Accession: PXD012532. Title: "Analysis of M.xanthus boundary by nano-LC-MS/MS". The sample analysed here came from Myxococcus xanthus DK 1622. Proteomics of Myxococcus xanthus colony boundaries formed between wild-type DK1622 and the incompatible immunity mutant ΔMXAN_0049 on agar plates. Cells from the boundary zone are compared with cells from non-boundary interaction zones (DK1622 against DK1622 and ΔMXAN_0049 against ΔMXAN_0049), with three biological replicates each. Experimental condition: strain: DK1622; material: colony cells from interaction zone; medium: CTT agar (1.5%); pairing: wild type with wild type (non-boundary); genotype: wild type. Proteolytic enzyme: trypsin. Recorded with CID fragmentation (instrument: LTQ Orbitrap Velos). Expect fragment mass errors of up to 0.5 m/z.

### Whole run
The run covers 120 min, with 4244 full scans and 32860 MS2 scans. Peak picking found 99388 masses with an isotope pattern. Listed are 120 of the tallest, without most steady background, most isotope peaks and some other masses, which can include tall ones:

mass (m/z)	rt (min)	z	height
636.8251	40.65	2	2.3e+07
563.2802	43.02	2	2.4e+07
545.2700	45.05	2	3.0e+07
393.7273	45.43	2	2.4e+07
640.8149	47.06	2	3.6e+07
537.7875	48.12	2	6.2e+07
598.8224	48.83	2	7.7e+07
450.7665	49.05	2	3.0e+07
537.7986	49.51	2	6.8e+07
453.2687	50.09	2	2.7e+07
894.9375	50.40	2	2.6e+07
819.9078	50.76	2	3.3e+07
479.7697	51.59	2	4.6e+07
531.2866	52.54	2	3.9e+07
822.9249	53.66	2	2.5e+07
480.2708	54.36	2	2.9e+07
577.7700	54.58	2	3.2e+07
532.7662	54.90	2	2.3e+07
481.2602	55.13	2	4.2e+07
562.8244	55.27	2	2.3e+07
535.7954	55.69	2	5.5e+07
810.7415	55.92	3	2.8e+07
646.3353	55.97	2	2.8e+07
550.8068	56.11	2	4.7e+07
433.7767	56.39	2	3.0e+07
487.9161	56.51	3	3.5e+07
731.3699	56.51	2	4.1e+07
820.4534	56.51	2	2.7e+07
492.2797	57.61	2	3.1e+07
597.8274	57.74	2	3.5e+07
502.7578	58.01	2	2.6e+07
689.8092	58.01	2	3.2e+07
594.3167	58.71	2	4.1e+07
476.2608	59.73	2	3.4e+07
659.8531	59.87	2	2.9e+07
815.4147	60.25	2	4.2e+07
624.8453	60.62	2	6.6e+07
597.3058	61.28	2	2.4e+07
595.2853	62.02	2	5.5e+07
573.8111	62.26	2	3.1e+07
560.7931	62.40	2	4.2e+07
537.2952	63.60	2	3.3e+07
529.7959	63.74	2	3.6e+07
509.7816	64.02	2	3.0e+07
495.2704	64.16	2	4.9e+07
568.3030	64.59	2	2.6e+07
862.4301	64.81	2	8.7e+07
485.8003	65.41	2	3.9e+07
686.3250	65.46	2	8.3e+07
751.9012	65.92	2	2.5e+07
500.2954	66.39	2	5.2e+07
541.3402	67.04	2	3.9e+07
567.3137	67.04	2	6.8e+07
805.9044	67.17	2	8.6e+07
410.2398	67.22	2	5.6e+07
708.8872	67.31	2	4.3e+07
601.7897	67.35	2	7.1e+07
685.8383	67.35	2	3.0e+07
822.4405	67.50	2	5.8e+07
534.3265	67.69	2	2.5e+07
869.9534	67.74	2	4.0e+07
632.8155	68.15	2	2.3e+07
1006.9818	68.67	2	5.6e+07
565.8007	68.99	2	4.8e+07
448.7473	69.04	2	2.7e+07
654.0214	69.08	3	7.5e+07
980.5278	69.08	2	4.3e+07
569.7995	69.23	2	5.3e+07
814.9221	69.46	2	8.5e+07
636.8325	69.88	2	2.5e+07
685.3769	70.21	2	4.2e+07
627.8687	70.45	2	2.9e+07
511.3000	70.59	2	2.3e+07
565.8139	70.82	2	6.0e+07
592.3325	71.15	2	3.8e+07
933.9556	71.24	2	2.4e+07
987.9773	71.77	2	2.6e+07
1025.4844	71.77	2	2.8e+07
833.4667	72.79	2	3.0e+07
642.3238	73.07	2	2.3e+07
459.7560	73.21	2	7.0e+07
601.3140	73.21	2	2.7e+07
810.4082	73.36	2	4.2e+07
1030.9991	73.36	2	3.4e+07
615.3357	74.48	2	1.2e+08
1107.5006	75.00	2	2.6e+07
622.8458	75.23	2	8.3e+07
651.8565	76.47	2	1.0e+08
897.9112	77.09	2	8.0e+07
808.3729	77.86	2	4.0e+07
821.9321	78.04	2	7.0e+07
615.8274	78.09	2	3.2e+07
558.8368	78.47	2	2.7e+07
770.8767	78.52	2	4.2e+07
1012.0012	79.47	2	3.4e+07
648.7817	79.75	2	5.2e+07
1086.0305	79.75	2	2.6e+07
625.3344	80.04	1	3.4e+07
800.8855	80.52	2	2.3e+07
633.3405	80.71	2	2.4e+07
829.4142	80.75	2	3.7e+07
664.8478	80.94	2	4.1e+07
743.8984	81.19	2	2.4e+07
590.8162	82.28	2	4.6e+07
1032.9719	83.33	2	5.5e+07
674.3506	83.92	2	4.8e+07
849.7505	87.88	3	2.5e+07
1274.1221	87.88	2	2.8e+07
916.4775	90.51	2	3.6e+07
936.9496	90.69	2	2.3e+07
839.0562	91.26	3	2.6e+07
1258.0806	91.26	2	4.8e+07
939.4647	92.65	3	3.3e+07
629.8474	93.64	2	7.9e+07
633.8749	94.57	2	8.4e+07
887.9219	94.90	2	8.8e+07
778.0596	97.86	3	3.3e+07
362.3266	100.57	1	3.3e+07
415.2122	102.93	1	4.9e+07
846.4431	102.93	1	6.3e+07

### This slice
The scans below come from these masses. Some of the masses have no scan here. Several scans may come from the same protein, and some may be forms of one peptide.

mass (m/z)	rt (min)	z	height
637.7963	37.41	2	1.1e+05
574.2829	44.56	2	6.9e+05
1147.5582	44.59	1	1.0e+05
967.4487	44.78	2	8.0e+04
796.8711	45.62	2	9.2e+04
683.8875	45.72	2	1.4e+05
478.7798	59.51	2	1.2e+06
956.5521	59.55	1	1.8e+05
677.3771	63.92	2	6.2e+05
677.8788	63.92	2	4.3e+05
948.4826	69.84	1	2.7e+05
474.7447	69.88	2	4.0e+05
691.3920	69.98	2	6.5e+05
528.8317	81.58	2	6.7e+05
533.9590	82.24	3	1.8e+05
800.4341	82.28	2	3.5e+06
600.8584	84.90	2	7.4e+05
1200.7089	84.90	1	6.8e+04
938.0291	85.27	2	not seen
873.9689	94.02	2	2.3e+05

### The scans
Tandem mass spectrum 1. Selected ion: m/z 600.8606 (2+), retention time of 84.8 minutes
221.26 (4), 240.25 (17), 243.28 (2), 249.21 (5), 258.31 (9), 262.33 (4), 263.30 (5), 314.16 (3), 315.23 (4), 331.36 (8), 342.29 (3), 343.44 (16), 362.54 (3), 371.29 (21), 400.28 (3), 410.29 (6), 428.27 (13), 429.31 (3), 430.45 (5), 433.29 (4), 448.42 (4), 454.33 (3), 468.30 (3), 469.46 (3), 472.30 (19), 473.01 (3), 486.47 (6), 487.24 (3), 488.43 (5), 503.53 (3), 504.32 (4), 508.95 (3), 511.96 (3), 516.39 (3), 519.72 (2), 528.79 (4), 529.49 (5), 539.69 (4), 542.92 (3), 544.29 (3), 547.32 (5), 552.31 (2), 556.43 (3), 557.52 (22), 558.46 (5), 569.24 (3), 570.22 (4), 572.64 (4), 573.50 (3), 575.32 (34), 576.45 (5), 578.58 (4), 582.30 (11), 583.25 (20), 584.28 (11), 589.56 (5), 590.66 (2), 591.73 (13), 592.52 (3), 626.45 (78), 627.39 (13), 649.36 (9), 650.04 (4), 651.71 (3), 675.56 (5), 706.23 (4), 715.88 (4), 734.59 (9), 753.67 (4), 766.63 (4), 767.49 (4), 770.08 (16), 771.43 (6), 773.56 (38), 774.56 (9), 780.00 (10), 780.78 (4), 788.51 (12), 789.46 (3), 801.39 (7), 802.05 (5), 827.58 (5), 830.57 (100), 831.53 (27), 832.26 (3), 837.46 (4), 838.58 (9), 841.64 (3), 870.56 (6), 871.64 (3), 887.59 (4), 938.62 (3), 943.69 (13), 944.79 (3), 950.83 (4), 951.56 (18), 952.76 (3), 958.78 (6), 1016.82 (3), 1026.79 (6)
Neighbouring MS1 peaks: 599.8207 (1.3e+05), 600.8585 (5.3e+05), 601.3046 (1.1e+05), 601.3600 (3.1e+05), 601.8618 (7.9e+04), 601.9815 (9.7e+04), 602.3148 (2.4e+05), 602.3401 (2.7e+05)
ID: GSLIGFPVVGVR (0.99)
Annotation:
mz,ion
240.25,b3-H2O
258.31,b3
331.36,y3
371.29,b4
400.28,a5
410.29,b5-H2O
428.27,b5
429.31,b5 M+1
430.45,y4
472.30,y9²⁺
529.49,y5
575.32,b6
576.45,b6 M+1
591.73,parent-H2O²⁺
626.45,y6
627.39,y6 M+1
771.43,b8
773.56,y7
774.56,y7 M+1
830.57,y8
831.53,y8 M+1
870.56,b9
871.64,b9 M+1
943.69,y9
944.79,y9 M+1

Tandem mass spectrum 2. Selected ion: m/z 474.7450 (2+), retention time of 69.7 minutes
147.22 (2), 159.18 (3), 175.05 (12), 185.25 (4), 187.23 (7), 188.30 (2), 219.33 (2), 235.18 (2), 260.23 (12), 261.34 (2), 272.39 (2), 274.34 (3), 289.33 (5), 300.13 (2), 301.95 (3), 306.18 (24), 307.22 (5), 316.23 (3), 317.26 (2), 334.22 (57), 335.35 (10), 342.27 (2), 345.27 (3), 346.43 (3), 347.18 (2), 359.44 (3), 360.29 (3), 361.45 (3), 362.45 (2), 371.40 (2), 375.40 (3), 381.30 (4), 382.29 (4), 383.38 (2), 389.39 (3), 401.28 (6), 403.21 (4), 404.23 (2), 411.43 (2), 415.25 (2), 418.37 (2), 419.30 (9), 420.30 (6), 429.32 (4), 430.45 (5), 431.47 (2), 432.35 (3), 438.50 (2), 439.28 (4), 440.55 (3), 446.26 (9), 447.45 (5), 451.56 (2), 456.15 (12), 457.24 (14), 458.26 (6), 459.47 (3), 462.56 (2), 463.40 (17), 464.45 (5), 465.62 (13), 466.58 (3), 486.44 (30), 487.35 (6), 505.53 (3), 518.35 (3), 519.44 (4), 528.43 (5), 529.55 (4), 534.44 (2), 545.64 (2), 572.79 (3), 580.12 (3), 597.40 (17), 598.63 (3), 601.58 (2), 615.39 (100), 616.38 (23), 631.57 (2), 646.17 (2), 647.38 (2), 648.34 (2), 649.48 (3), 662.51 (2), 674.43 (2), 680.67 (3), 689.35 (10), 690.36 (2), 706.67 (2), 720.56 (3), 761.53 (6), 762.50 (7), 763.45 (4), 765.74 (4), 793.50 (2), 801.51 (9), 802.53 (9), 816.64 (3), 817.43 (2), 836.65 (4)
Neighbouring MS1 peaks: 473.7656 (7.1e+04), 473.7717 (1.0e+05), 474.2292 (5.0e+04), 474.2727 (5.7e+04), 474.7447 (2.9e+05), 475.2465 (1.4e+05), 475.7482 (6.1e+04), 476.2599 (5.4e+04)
ID: FWEPELK (0.99)
Annotation:
mz,ion
147.22,y1
159.18,Imm-W
260.23,y2
306.18,a2
316.23,b2-H2O
334.22,b2
389.39,y3
446.26,b3-NH3
463.40,b3
464.45,b3 M+1
465.62,parent-H2O²⁺
486.44,y4
487.35,y4 M+1
597.40,y5-H2O
615.39,y5
616.38,y5 M+1
689.35,b5
690.36,b5 M+1
801.51,y6
802.53,b6

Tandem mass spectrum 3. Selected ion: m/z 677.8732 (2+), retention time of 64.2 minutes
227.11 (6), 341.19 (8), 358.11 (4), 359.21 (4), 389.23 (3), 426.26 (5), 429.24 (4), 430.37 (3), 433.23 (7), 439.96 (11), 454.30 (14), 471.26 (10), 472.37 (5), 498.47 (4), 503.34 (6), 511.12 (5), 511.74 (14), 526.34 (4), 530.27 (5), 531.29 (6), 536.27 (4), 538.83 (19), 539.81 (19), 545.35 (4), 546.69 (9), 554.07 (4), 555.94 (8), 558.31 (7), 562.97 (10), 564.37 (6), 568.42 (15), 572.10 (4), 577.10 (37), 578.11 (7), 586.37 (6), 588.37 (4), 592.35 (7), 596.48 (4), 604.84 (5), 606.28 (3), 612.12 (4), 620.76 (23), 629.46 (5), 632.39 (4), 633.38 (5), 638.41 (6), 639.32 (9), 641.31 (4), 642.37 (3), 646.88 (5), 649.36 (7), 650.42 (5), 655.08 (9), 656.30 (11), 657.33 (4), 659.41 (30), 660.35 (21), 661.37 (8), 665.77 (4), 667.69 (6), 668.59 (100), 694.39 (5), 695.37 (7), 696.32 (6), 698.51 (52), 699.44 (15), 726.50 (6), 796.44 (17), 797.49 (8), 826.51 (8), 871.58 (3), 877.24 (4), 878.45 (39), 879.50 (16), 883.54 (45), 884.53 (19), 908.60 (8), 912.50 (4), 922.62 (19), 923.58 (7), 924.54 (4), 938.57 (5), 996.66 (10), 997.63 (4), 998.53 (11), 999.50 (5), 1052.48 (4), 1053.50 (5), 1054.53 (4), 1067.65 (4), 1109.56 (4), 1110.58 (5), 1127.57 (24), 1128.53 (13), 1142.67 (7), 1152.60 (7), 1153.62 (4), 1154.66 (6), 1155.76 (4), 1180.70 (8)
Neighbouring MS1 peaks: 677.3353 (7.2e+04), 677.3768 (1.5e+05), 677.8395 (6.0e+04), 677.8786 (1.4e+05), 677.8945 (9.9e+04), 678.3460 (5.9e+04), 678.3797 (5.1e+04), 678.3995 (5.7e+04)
ID: QASALGQPELALR with an M+1 precursor (0.90)
Annotation:
mz,ion
358.11,b4
359.21,y3
454.30,b5-NH3
471.26,b5
472.37,y4
638.41,b7-H2O
639.32,b7-NH3
656.30,b7
657.33,b7 M+1
668.59,parent-H2O²⁺
698.51,y6
699.44,y6 M+1
826.51,y7
883.54,y8
884.53,y8 M+1
996.66,y9
997.63,y9 M+1
1067.65,y10
1154.66,y11
1155.76,y11 M+1

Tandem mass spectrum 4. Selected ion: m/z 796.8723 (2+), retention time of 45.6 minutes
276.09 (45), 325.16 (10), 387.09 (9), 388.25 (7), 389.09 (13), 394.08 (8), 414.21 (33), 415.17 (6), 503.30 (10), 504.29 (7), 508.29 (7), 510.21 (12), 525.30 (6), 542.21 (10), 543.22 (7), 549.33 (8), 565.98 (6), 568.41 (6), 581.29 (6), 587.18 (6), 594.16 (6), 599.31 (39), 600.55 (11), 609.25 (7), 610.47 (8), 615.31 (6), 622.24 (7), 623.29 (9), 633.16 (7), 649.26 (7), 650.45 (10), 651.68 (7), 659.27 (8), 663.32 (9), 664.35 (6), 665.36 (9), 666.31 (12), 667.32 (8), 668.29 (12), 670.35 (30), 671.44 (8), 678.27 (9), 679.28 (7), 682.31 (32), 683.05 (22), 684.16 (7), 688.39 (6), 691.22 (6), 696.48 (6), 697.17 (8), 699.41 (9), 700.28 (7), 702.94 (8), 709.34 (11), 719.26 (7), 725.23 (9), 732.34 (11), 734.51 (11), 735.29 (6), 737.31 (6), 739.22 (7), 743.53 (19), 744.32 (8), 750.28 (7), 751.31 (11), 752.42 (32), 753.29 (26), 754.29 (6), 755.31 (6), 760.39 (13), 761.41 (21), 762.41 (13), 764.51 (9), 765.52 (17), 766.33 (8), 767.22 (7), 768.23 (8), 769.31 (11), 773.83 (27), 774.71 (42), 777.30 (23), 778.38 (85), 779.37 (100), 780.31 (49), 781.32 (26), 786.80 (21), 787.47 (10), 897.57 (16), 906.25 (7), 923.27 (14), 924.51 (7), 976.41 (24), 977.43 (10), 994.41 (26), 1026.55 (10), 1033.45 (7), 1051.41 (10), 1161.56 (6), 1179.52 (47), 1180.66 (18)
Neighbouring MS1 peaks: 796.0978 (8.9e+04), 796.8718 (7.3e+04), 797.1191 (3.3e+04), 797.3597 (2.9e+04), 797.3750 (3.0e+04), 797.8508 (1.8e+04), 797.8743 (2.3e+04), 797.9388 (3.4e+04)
ID: EYNC[Carbamidomethyl]EVQAGKPQVA (0.99)
Annotation:
mz,ion
389.09,b3-H2O
414.21,y4
415.17,y4 M+1
525.30,y5-NH3
542.21,y5
581.29,y6-H2O
599.31,y6
668.29,a5
670.35,y7
671.44,y7 M+1
678.27,b5-H2O
732.34,y13²⁺
752.42,b13²⁺
777.30,b6-H2O
897.57,y9
906.25,b7-NH3
923.27,b7
976.41,b8-H2O
977.43,b8-H2O M+1
994.41,b8
1026.55,y10
1033.45,b9-H2O
1051.41,b9
1161.56,b10-H2O
1179.52,b10
1180.66,b10 M+1

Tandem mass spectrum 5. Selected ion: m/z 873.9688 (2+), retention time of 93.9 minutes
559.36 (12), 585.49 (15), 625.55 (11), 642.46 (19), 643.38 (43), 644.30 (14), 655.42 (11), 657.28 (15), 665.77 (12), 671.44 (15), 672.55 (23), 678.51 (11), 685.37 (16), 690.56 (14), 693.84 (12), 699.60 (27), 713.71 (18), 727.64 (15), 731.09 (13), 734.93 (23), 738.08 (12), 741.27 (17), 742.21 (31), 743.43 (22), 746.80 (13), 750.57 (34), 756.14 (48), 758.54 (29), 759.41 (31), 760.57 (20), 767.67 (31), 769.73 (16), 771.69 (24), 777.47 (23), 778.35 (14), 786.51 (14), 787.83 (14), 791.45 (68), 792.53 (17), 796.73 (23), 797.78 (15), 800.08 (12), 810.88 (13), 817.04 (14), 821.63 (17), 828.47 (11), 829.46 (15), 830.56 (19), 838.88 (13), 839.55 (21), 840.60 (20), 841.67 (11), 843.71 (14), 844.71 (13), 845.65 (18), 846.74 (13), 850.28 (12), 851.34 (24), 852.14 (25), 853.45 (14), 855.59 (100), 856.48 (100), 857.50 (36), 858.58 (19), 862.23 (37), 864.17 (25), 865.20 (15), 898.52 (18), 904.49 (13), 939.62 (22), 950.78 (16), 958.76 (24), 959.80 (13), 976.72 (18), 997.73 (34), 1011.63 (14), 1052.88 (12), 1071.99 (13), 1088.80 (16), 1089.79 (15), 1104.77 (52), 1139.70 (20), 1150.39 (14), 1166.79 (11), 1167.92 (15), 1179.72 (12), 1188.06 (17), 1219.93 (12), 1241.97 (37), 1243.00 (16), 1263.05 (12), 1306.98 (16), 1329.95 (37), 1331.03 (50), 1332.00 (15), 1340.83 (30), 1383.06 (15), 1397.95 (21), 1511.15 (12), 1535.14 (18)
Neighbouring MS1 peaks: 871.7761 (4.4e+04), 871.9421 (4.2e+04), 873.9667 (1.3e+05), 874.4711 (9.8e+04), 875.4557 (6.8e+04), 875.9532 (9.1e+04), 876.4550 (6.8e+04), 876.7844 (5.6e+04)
ID: VILDSDPEKPFVGLAF (0.99)
Annotation:
mz,ion
625.55,b6-H2O
643.38,b6
644.30,b6 M+1
750.57,y7
756.14,b14²⁺
997.73,b9
1104.77,y10
1219.93,y11
1241.97,b11
1243.00,b11 M+1
1306.98,y12
1340.83,b12
1397.95,b13

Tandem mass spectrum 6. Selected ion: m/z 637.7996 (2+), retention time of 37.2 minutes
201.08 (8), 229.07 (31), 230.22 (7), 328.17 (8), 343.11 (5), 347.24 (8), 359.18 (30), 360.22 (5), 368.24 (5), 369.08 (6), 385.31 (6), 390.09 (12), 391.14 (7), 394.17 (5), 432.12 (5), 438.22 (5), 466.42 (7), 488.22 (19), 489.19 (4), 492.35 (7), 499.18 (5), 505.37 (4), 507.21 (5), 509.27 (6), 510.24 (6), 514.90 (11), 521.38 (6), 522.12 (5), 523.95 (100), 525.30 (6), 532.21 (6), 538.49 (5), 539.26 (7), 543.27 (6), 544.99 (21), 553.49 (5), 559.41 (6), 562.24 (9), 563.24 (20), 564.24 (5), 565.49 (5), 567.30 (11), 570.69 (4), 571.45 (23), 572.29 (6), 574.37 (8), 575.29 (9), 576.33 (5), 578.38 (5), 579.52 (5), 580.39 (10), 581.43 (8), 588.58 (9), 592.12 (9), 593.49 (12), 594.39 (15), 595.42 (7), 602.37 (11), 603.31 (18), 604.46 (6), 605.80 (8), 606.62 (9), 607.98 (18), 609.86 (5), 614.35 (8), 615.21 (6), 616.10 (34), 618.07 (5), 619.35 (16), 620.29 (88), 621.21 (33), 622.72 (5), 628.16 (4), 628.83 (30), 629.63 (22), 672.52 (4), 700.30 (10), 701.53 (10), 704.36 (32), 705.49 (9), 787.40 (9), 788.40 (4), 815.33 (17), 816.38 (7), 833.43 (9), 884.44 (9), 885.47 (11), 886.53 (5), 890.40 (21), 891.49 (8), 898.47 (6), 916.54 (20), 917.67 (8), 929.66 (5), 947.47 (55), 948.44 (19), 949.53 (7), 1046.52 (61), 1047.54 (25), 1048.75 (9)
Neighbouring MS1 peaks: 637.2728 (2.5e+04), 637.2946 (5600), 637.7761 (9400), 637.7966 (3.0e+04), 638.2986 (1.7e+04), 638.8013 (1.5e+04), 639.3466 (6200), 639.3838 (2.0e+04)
ID: VEVGGETDEPSR (0.99)
Annotation:
mz,ion
201.08,a2
229.07,b2
328.17,b3
359.18,y3
360.22,y3 M+1
385.31,b4
488.22,y4
489.19,y4 M+1
523.95,y10²⁺
543.27,a6
571.45,b6
572.29,b6 M+1
588.58,y11²⁺
603.31,y5
604.46,y5 M+1
628.83,parent-H2O²⁺
704.36,y6
705.49,y6 M+1
787.40,b8
788.40,b8 M+1
833.43,y7
890.40,y8
891.49,y8 M+1
898.47,b9-H2O
916.54,b9
917.67,b9 M+1
947.47,y9
948.44,y9 M+1
1046.52,y10
1047.54,y10 M+1

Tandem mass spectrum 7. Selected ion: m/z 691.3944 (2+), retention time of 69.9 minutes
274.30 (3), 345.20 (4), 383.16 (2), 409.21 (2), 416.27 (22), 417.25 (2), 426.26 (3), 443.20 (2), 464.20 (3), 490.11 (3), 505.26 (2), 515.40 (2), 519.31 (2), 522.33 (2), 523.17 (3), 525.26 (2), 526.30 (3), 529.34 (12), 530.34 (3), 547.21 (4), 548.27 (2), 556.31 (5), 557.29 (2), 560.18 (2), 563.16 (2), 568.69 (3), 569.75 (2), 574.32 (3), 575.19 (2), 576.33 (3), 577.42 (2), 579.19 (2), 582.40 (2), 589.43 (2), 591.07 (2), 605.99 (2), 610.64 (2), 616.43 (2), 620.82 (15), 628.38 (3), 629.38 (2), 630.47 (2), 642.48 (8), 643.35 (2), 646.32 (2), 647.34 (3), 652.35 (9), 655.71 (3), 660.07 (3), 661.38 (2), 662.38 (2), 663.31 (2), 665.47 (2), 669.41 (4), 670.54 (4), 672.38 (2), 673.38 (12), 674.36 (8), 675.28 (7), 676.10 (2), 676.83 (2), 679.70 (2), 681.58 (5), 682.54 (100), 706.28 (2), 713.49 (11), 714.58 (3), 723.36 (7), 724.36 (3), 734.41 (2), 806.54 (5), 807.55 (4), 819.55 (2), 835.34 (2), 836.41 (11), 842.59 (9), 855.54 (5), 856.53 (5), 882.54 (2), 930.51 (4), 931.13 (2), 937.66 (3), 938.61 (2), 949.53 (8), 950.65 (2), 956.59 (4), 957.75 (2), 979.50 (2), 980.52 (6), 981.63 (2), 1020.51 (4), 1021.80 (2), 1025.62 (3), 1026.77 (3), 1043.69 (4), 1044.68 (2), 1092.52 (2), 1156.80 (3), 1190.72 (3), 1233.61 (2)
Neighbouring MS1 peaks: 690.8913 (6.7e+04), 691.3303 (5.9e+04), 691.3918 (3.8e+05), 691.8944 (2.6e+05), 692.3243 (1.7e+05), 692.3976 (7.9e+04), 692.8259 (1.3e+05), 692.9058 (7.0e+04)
ID: QPISNEALIAAVR (0.99)
Annotation:
mz,ion
274.30,y2
345.20,y3
409.21,b4-NH3
416.27,y4
417.25,y4 M+1
426.26,b4
523.17,b5-NH3
529.34,y5
530.34,y5 M+1
642.48,y6
643.35,y6 M+1
652.35,b6-NH3
669.41,b6
682.54,parent-H2O²⁺
713.49,y7
714.58,y7 M+1
723.36,b7-NH3
724.36,b7-NH3 M+1
836.41,b8-NH3
842.59,y8
949.53,b9-NH3
950.65,b9-NH3 M+1
956.59,y9
957.75,y9 M+1
1020.51,b10-NH3
1025.62,y10-H2O
1043.69,y10
1044.68,y10 M+1
1190.72,b12-NH3

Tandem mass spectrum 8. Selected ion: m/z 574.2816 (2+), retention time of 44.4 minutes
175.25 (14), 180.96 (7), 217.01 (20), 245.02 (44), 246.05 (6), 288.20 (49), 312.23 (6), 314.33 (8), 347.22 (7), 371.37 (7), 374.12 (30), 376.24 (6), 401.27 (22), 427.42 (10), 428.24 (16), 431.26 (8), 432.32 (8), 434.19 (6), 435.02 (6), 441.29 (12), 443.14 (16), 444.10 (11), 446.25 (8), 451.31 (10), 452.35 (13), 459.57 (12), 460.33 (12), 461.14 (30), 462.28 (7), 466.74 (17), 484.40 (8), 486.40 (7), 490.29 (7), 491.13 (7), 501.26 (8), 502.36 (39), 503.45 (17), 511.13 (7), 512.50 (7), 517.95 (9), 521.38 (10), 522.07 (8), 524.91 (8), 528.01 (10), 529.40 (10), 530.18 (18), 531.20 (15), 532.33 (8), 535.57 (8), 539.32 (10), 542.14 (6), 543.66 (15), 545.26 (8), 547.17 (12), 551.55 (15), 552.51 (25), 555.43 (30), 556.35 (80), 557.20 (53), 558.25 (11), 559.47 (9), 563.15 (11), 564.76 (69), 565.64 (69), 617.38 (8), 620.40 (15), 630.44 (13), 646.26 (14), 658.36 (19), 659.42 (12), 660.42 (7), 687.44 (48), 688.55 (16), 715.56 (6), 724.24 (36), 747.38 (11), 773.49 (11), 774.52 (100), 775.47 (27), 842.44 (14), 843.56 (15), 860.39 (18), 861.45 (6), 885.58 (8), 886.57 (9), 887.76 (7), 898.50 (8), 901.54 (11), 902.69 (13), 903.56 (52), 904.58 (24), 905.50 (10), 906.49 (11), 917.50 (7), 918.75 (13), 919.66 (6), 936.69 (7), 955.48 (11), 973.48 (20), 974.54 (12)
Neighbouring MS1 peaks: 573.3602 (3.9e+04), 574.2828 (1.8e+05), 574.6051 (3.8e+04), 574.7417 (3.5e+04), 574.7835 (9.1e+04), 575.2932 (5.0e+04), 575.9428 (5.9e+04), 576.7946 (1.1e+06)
ID: DEESGQTIIR (0.99)
Annotation:
mz,ion
175.25,y1
217.01,a2
245.02,b2
288.20,y2
374.12,b3
401.27,y3
443.14,b4-H2O
452.35,y8²⁺
461.14,b4
462.28,b4 M+1
484.40,y4-H2O
490.29,a5
502.36,y4
503.45,y4 M+1
565.64,parent-H2O²⁺
630.44,y5
646.26,b6
687.44,y6
688.55,y6 M+1
747.38,b7
774.52,y7
775.47,y7 M+1
842.44,b8-H2O
860.39,b8
861.45,b8 M+1
903.56,y8
904.58,y8 M+1
955.48,b9-H2O
973.48,b9
974.54,b9 M+1

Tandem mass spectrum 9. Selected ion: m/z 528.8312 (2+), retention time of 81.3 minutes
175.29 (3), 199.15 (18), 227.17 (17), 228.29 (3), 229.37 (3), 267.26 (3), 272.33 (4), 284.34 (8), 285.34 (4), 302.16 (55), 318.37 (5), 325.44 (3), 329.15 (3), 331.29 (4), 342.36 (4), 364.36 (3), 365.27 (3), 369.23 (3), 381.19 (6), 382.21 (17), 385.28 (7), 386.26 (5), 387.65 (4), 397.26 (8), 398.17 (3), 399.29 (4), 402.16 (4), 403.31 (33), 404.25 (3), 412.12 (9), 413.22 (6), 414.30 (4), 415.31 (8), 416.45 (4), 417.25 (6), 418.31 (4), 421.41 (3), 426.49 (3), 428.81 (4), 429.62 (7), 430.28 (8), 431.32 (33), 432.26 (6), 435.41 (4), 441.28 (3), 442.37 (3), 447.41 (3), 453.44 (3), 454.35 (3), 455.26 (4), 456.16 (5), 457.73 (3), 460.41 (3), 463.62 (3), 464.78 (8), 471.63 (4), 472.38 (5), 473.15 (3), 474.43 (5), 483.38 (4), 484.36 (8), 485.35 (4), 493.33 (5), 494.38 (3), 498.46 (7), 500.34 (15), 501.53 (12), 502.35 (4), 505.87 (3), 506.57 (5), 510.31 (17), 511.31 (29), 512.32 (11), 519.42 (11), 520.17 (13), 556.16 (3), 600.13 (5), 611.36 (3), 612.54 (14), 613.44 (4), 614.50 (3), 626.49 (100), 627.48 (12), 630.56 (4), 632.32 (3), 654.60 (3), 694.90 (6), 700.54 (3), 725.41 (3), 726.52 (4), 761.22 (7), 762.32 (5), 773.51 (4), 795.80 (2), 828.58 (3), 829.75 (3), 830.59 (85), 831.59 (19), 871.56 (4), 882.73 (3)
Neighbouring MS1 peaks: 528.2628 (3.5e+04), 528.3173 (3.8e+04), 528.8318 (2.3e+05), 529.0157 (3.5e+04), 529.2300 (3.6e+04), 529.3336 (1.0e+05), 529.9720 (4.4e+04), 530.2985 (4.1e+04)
Compared with scan 1, the neutral mass is about 144.06 Da lighter. The peaks in common include that scan's y3, y4, y6, y7 and y8. Shifted by that mass: that scan's b4 to 227.17 (b2 here), b5 to 284.34 (b3 here), b6 to 431.32 (b4 here), b8 to 627.48 (b6 here), b9 to 726.52 (b7 here).
ID: LIGFPVVGVR (0.99)
Annotation:
mz,ion
175.29,y1
199.15,a2
227.17,b2
284.34,b3
331.29,y3
403.31,a4
430.28,y4
431.32,b4
432.26,b4 M+1
510.31,b5-H2O
520.17,parent-H2O²⁺
626.49,y6
627.48,b6
726.52,b7
773.51,y7
830.59,y8
831.59,y8 M+1

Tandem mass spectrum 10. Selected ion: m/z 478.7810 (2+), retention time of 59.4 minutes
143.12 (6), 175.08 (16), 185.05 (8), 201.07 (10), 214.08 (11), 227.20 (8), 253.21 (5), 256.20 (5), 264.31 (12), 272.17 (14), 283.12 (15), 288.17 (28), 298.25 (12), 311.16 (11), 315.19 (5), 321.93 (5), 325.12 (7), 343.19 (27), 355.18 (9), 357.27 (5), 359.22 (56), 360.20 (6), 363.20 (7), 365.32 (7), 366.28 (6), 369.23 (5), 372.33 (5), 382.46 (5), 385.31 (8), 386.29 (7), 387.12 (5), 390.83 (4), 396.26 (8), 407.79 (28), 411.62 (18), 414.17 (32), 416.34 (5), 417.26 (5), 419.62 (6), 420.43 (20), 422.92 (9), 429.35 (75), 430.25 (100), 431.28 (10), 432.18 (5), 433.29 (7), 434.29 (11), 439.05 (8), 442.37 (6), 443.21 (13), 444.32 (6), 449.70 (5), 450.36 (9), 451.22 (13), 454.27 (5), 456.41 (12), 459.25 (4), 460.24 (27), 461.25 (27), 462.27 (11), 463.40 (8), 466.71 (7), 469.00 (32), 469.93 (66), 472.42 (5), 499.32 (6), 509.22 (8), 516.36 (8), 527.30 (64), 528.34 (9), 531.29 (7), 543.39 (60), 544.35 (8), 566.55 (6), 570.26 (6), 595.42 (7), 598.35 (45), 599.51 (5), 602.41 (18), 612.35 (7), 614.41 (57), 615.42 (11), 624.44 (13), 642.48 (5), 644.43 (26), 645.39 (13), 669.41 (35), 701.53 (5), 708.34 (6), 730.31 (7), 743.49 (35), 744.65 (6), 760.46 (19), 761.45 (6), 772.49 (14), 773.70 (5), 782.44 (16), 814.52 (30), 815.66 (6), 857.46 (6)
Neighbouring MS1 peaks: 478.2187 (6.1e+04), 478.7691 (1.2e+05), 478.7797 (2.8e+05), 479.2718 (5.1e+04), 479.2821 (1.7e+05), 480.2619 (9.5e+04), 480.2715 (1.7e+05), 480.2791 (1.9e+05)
ID: AAAEALAALR (0.99)
Annotation:
mz,ion
143.12,b2
175.08,y1
214.08,b3
272.17,y5²⁺
288.17,y2
315.19,a4
325.12,b4-H2O
343.19,b4
359.22,y3
360.20,y3 M+1
396.26,b5-H2O
407.79,y8²⁺
414.17,b5
430.25,y4
431.28,y4 M+1
469.93,parent-H2O²⁺
499.32,a6
509.22,b6-H2O
527.30,b6
528.34,b6 M+1
543.39,y5
544.35,y5 M+1
598.35,b7
599.51,b7 M+1
614.41,y6
615.42,y6 M+1
669.41,b8
743.49,y7
744.65,y7 M+1
782.44,b9
814.52,y8
815.66,y8 M+1

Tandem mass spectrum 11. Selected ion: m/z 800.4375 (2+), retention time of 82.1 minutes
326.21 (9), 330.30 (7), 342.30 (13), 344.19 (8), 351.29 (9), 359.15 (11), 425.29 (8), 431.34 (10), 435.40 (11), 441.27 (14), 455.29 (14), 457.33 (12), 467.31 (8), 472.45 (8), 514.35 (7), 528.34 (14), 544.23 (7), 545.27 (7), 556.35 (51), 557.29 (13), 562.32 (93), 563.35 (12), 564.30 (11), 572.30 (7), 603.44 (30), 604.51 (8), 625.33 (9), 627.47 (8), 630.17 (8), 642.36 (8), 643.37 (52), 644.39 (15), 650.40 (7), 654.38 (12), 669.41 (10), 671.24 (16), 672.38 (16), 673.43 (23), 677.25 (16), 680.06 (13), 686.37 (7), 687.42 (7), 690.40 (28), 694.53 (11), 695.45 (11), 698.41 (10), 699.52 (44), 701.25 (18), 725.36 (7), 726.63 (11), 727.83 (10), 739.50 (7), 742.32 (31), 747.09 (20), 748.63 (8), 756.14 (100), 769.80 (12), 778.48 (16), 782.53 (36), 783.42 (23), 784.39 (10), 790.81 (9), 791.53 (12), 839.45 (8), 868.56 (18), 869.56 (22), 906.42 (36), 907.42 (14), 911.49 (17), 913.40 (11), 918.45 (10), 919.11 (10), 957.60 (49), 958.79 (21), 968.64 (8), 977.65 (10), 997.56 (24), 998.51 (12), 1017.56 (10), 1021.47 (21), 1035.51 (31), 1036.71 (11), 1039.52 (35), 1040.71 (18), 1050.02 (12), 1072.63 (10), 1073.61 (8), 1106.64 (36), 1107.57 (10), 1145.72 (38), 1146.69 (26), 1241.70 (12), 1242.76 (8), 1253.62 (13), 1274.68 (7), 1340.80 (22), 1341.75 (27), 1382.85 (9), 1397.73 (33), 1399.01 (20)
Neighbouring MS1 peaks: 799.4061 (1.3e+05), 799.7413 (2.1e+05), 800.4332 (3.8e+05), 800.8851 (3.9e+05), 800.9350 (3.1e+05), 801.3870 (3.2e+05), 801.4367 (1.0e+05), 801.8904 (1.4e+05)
Relative to scan 5, the neutral mass is about 147.06 Da lighter. Recurring here: that scan's b6, b9, b11, b12, b13 and b14²⁺. Shifted by that mass: that scan's y7 to 603.44 (y6 here), y10 to 957.60 (y9 here), y11 to 1072.63 (y10 here).
ID: VILDSDPEKPFVGLA (0.99)
Annotation:
mz,ion
326.21,b3
359.15,y4
441.27,b4
528.34,b5
603.44,y6
604.51,y6 M+1
625.33,b6-H2O
643.37,b6
644.39,b6 M+1
694.53,y13²⁺
699.52,b13²⁺
756.14,b14²⁺
791.53,parent-H2O²⁺
869.56,b8
957.60,y9
958.79,y9 M+1
997.56,b9
998.51,b9 M+1
1072.63,y10
1073.61,y10 M+1
1241.70,b11
1242.76,b11 M+1
1274.68,y12
1340.80,b12
1397.73,b13

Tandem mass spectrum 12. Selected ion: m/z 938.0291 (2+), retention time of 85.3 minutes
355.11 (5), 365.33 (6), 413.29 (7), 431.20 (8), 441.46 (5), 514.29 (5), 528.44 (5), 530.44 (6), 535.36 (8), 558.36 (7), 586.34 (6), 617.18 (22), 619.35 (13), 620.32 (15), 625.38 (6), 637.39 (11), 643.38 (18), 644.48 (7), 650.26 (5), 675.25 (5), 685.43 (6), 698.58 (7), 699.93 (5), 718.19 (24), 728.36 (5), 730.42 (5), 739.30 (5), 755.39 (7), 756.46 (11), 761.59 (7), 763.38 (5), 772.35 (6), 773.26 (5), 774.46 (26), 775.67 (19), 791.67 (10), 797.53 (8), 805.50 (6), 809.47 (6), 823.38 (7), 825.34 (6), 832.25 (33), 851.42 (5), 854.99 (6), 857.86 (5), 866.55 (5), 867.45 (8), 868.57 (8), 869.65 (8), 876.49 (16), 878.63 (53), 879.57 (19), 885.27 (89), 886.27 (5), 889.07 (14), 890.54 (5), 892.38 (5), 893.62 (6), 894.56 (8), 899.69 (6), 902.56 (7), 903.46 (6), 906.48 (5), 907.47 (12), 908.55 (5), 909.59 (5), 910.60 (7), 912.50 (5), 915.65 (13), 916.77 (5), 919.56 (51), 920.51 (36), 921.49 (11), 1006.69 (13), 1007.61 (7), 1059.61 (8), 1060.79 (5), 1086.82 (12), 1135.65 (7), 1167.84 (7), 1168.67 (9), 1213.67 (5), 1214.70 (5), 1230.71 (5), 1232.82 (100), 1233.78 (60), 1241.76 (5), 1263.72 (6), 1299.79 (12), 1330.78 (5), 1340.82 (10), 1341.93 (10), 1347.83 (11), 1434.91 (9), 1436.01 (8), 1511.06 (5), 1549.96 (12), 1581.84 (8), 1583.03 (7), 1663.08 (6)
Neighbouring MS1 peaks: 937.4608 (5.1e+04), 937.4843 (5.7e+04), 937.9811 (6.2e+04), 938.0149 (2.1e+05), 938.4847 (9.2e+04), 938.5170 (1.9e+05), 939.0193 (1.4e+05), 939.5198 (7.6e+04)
Compared with scan 5, this peptide measures about 128.12 Da heavier. Shared peaks include scan 5's b6, b11 and b12. Moved by the same mass: scan 5's y7 to 878.63 (y8 here), y10 to 1232.82 (y11 here), y11 to 1347.83 (y12 here), y12 to 1434.91 (y13 here).
ID: VILDSDPEKPFVGLAFK (0.90)
Annotation:
mz,ion
365.33,y3
413.29,a4
441.46,b4
528.44,b5
535.36,y5
617.18,y11²⁺
625.38,b6-H2O
643.38,b6
644.48,b6 M+1
718.19,y13²⁺
791.67,b15²⁺
832.25,y15²⁺
851.42,b8-H2O
869.65,b8
878.63,y8
879.57,y8 M+1
1006.69,y9
1007.61,y9 M+1
1232.82,y11
1233.78,y11 M+1
1241.76,b11
1330.78,y12-NH3
1340.82,b12
1341.93,b12 M+1
1347.83,y12
1434.91,y13
1436.01,y13 M+1
1511.06,b14
1549.96,y14
1581.84,b15
1583.03,b15 M+1
1663.08,y15

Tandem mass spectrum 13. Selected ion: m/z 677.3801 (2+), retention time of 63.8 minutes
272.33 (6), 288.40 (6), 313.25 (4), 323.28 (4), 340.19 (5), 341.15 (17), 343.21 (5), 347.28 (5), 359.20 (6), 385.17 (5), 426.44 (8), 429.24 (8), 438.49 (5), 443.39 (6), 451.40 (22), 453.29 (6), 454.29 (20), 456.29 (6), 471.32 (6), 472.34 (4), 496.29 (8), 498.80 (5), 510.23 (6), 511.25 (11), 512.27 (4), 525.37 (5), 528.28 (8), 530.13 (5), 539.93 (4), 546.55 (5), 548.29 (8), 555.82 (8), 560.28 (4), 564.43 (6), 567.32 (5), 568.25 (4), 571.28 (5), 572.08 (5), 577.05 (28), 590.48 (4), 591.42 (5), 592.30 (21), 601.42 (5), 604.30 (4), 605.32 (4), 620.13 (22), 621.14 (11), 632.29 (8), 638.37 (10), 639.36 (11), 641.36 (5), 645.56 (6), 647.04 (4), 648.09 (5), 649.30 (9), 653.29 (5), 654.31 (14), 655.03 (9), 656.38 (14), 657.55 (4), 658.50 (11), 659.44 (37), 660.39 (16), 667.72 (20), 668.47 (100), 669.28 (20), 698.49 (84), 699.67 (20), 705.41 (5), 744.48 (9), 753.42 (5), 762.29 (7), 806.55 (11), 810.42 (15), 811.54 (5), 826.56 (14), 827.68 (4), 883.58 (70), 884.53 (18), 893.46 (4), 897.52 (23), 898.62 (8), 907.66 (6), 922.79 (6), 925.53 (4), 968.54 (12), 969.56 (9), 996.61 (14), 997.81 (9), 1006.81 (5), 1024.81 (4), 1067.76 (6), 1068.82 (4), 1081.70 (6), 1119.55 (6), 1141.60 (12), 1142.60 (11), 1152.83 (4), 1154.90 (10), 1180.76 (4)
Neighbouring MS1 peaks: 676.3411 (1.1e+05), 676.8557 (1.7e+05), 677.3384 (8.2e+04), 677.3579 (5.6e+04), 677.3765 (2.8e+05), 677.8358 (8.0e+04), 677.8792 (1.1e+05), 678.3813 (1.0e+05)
ID: QASALGQPELALR (0.99)
Annotation:
mz,ion
288.40,y2
340.19,b4-H2O
443.39,a5
453.29,b5-H2O
454.29,b5-NH3
471.32,b5
472.34,y4
511.25,b6-NH3
512.27,b6-NH3 M+1
528.28,b6
601.42,y5
638.37,b7-H2O
639.36,b7-NH3
656.38,b7
657.55,b7 M+1
668.47,parent-H2O²⁺
698.49,y6
699.67,y6 M+1
753.42,b8
826.56,y7
827.68,y7 M+1
883.58,y8
884.53,y8 M+1
996.61,y9
997.81,y9 M+1
1067.76,y10
1068.82,y10 M+1

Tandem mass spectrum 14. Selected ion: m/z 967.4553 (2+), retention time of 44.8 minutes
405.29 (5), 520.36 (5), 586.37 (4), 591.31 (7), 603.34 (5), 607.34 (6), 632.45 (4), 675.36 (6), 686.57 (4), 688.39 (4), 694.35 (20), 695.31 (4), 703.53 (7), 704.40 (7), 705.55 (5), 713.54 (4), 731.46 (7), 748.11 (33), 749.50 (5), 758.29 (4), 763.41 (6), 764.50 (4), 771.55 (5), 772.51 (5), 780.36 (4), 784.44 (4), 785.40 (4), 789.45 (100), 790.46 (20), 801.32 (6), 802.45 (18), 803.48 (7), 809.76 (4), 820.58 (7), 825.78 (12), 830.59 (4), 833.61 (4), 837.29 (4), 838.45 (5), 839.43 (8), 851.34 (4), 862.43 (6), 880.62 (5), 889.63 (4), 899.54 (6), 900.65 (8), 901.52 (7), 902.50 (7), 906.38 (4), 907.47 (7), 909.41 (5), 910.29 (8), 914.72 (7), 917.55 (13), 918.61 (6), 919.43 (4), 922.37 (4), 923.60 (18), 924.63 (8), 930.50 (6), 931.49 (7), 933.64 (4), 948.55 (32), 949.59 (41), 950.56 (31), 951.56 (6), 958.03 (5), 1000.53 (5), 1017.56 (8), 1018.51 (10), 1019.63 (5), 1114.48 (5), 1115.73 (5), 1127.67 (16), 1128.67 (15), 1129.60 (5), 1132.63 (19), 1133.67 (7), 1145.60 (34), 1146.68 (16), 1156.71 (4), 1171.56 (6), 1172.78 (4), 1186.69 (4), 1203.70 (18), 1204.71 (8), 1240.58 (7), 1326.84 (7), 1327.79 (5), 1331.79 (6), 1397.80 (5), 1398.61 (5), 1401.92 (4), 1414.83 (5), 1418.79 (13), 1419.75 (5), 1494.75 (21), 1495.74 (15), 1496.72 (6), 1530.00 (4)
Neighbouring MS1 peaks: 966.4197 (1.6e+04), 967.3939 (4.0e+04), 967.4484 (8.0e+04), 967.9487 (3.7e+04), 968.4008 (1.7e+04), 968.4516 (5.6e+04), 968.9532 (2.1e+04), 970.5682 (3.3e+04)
ID: MLEAASQANTQPTADTER (0.99)
Annotation:
mz,ion
405.29,y3
520.36,y4
591.31,y5
603.34,b6
675.36,y6-NH3
703.53,a7
731.46,b7
784.44,b8-H2O
789.45,y7
790.46,y7 M+1
802.45,b8
803.48,b8 M+1
917.55,y8
918.61,y8 M+1
1017.56,b10
1018.51,y9
1019.63,y9 M+1
1127.67,b11-H2O
1132.63,y10
1133.67,y10 M+1
1145.60,b11
1146.68,b11 M+1
1186.69,y11-NH3
1203.70,y11
1204.71,y11 M+1
1331.79,y12
1397.80,b14-NH3
1398.61,b14-NH3 M+1
1414.83,b14
1418.79,y13
1419.75,y13 M+1

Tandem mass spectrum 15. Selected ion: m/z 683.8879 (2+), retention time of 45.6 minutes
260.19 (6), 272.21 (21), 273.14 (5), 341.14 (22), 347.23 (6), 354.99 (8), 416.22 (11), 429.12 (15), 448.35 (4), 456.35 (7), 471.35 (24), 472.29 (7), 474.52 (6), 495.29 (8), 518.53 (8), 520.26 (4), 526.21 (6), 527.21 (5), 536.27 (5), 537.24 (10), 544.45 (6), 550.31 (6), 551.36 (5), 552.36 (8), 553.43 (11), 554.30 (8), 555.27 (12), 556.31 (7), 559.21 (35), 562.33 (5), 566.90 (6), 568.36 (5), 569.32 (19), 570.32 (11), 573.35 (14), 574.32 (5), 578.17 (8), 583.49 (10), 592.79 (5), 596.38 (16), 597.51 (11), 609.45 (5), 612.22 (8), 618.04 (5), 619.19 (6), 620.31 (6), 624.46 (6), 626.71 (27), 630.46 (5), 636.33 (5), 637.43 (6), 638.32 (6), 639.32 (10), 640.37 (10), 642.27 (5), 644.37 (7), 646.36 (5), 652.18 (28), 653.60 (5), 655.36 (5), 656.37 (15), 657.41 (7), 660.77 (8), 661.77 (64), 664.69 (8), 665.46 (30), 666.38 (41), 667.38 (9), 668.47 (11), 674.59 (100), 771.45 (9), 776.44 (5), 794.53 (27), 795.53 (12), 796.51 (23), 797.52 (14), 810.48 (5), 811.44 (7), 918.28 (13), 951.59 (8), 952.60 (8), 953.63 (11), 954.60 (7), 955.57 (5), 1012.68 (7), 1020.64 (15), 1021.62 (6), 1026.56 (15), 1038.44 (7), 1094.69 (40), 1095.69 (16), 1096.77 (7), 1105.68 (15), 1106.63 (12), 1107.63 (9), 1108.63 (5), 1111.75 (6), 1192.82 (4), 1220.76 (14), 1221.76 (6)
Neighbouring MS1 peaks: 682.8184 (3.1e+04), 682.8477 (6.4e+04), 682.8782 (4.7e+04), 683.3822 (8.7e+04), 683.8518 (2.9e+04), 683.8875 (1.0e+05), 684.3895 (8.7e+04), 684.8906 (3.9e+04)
ID: RVPAATPTPESLK (0.99)
Annotation:
mz,ion
260.19,y2
495.29,b5
573.35,y5
574.32,y5 M+1
596.38,b6
665.46,a7
674.59,y6
771.45,y7
776.44,b8-H2O
794.53,b8
795.53,b8 M+1
1020.64,b10
1021.62,b10 M+1
1094.69,y11-NH3
1095.69,y11-NH3 M+1
1111.75,y11
1220.76,b12
1221.76,b12 M+1

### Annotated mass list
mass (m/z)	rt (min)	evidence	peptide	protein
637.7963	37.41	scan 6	VEVGGETDEPSR	Aldehyde dehydrogenase (Q1DEM9)
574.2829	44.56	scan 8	DEESGQTIIR	fusA1
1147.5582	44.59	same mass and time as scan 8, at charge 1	DEESGQTIIR	fusA1
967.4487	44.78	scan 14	MLEAASQANTQPTADTER	Aldehyde dehydrogenase (Q1DEM9)
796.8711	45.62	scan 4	EYNC[Carbamidomethyl]EVQAGKPQVA	fusA1
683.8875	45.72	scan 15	RVPAATPTPESLK	WGR domain protein (Q1D037)
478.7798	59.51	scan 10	AAAEALAALR	WGR domain protein (Q1D037)
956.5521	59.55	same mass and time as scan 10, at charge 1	AAAEALAALR	WGR domain protein (Q1D037)
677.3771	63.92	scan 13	QASALGQPELALR	WGR domain protein (Q1D037)
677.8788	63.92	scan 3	QASALGQPELALR with an M+1 precursor	WGR domain protein (Q1D037)
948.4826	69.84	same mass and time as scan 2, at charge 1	FWEPELK	WGR domain protein (Q1D037)
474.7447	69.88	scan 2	FWEPELK	WGR domain protein (Q1D037)
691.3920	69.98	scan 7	QPISNEALIAAVR	fusA1
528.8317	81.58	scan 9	LIGFPVVGVR	fusA1
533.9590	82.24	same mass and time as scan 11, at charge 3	VILDSDPEKPFVGLA	fusA1
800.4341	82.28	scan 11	VILDSDPEKPFVGLA	fusA1
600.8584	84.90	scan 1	GSLIGFPVVGVR	fusA1
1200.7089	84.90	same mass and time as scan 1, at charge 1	GSLIGFPVVGVR	fusA1
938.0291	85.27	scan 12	VILDSDPEKPFVGLAFK	fusA1
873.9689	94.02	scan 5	VILDSDPEKPFVGLAF	fusA1

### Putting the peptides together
- Scans 1, 4, 5, 7, 8, 9, 11 and 12: 8 peptides of Elongation factor G 1 (fusA1, Q1D9P5). These scans cover residues 236-248, 301-317, 442-451, 468-481 and 554-565 of its 704 residues.
- Scans 2, 3, 10, 13 and 15: 4 peptides of WGR domain protein (MXAN_5849, Q1D037). These scans cover residues 14-20, 93-115 and 210-222 of its 288 residues.
- Scans 6 and 14: 2 peptides of Aldehyde dehydrogenase (MXAN_0626, Q1DEM9). These scans cover residues 1-18 and 326-337 of its 483 residues.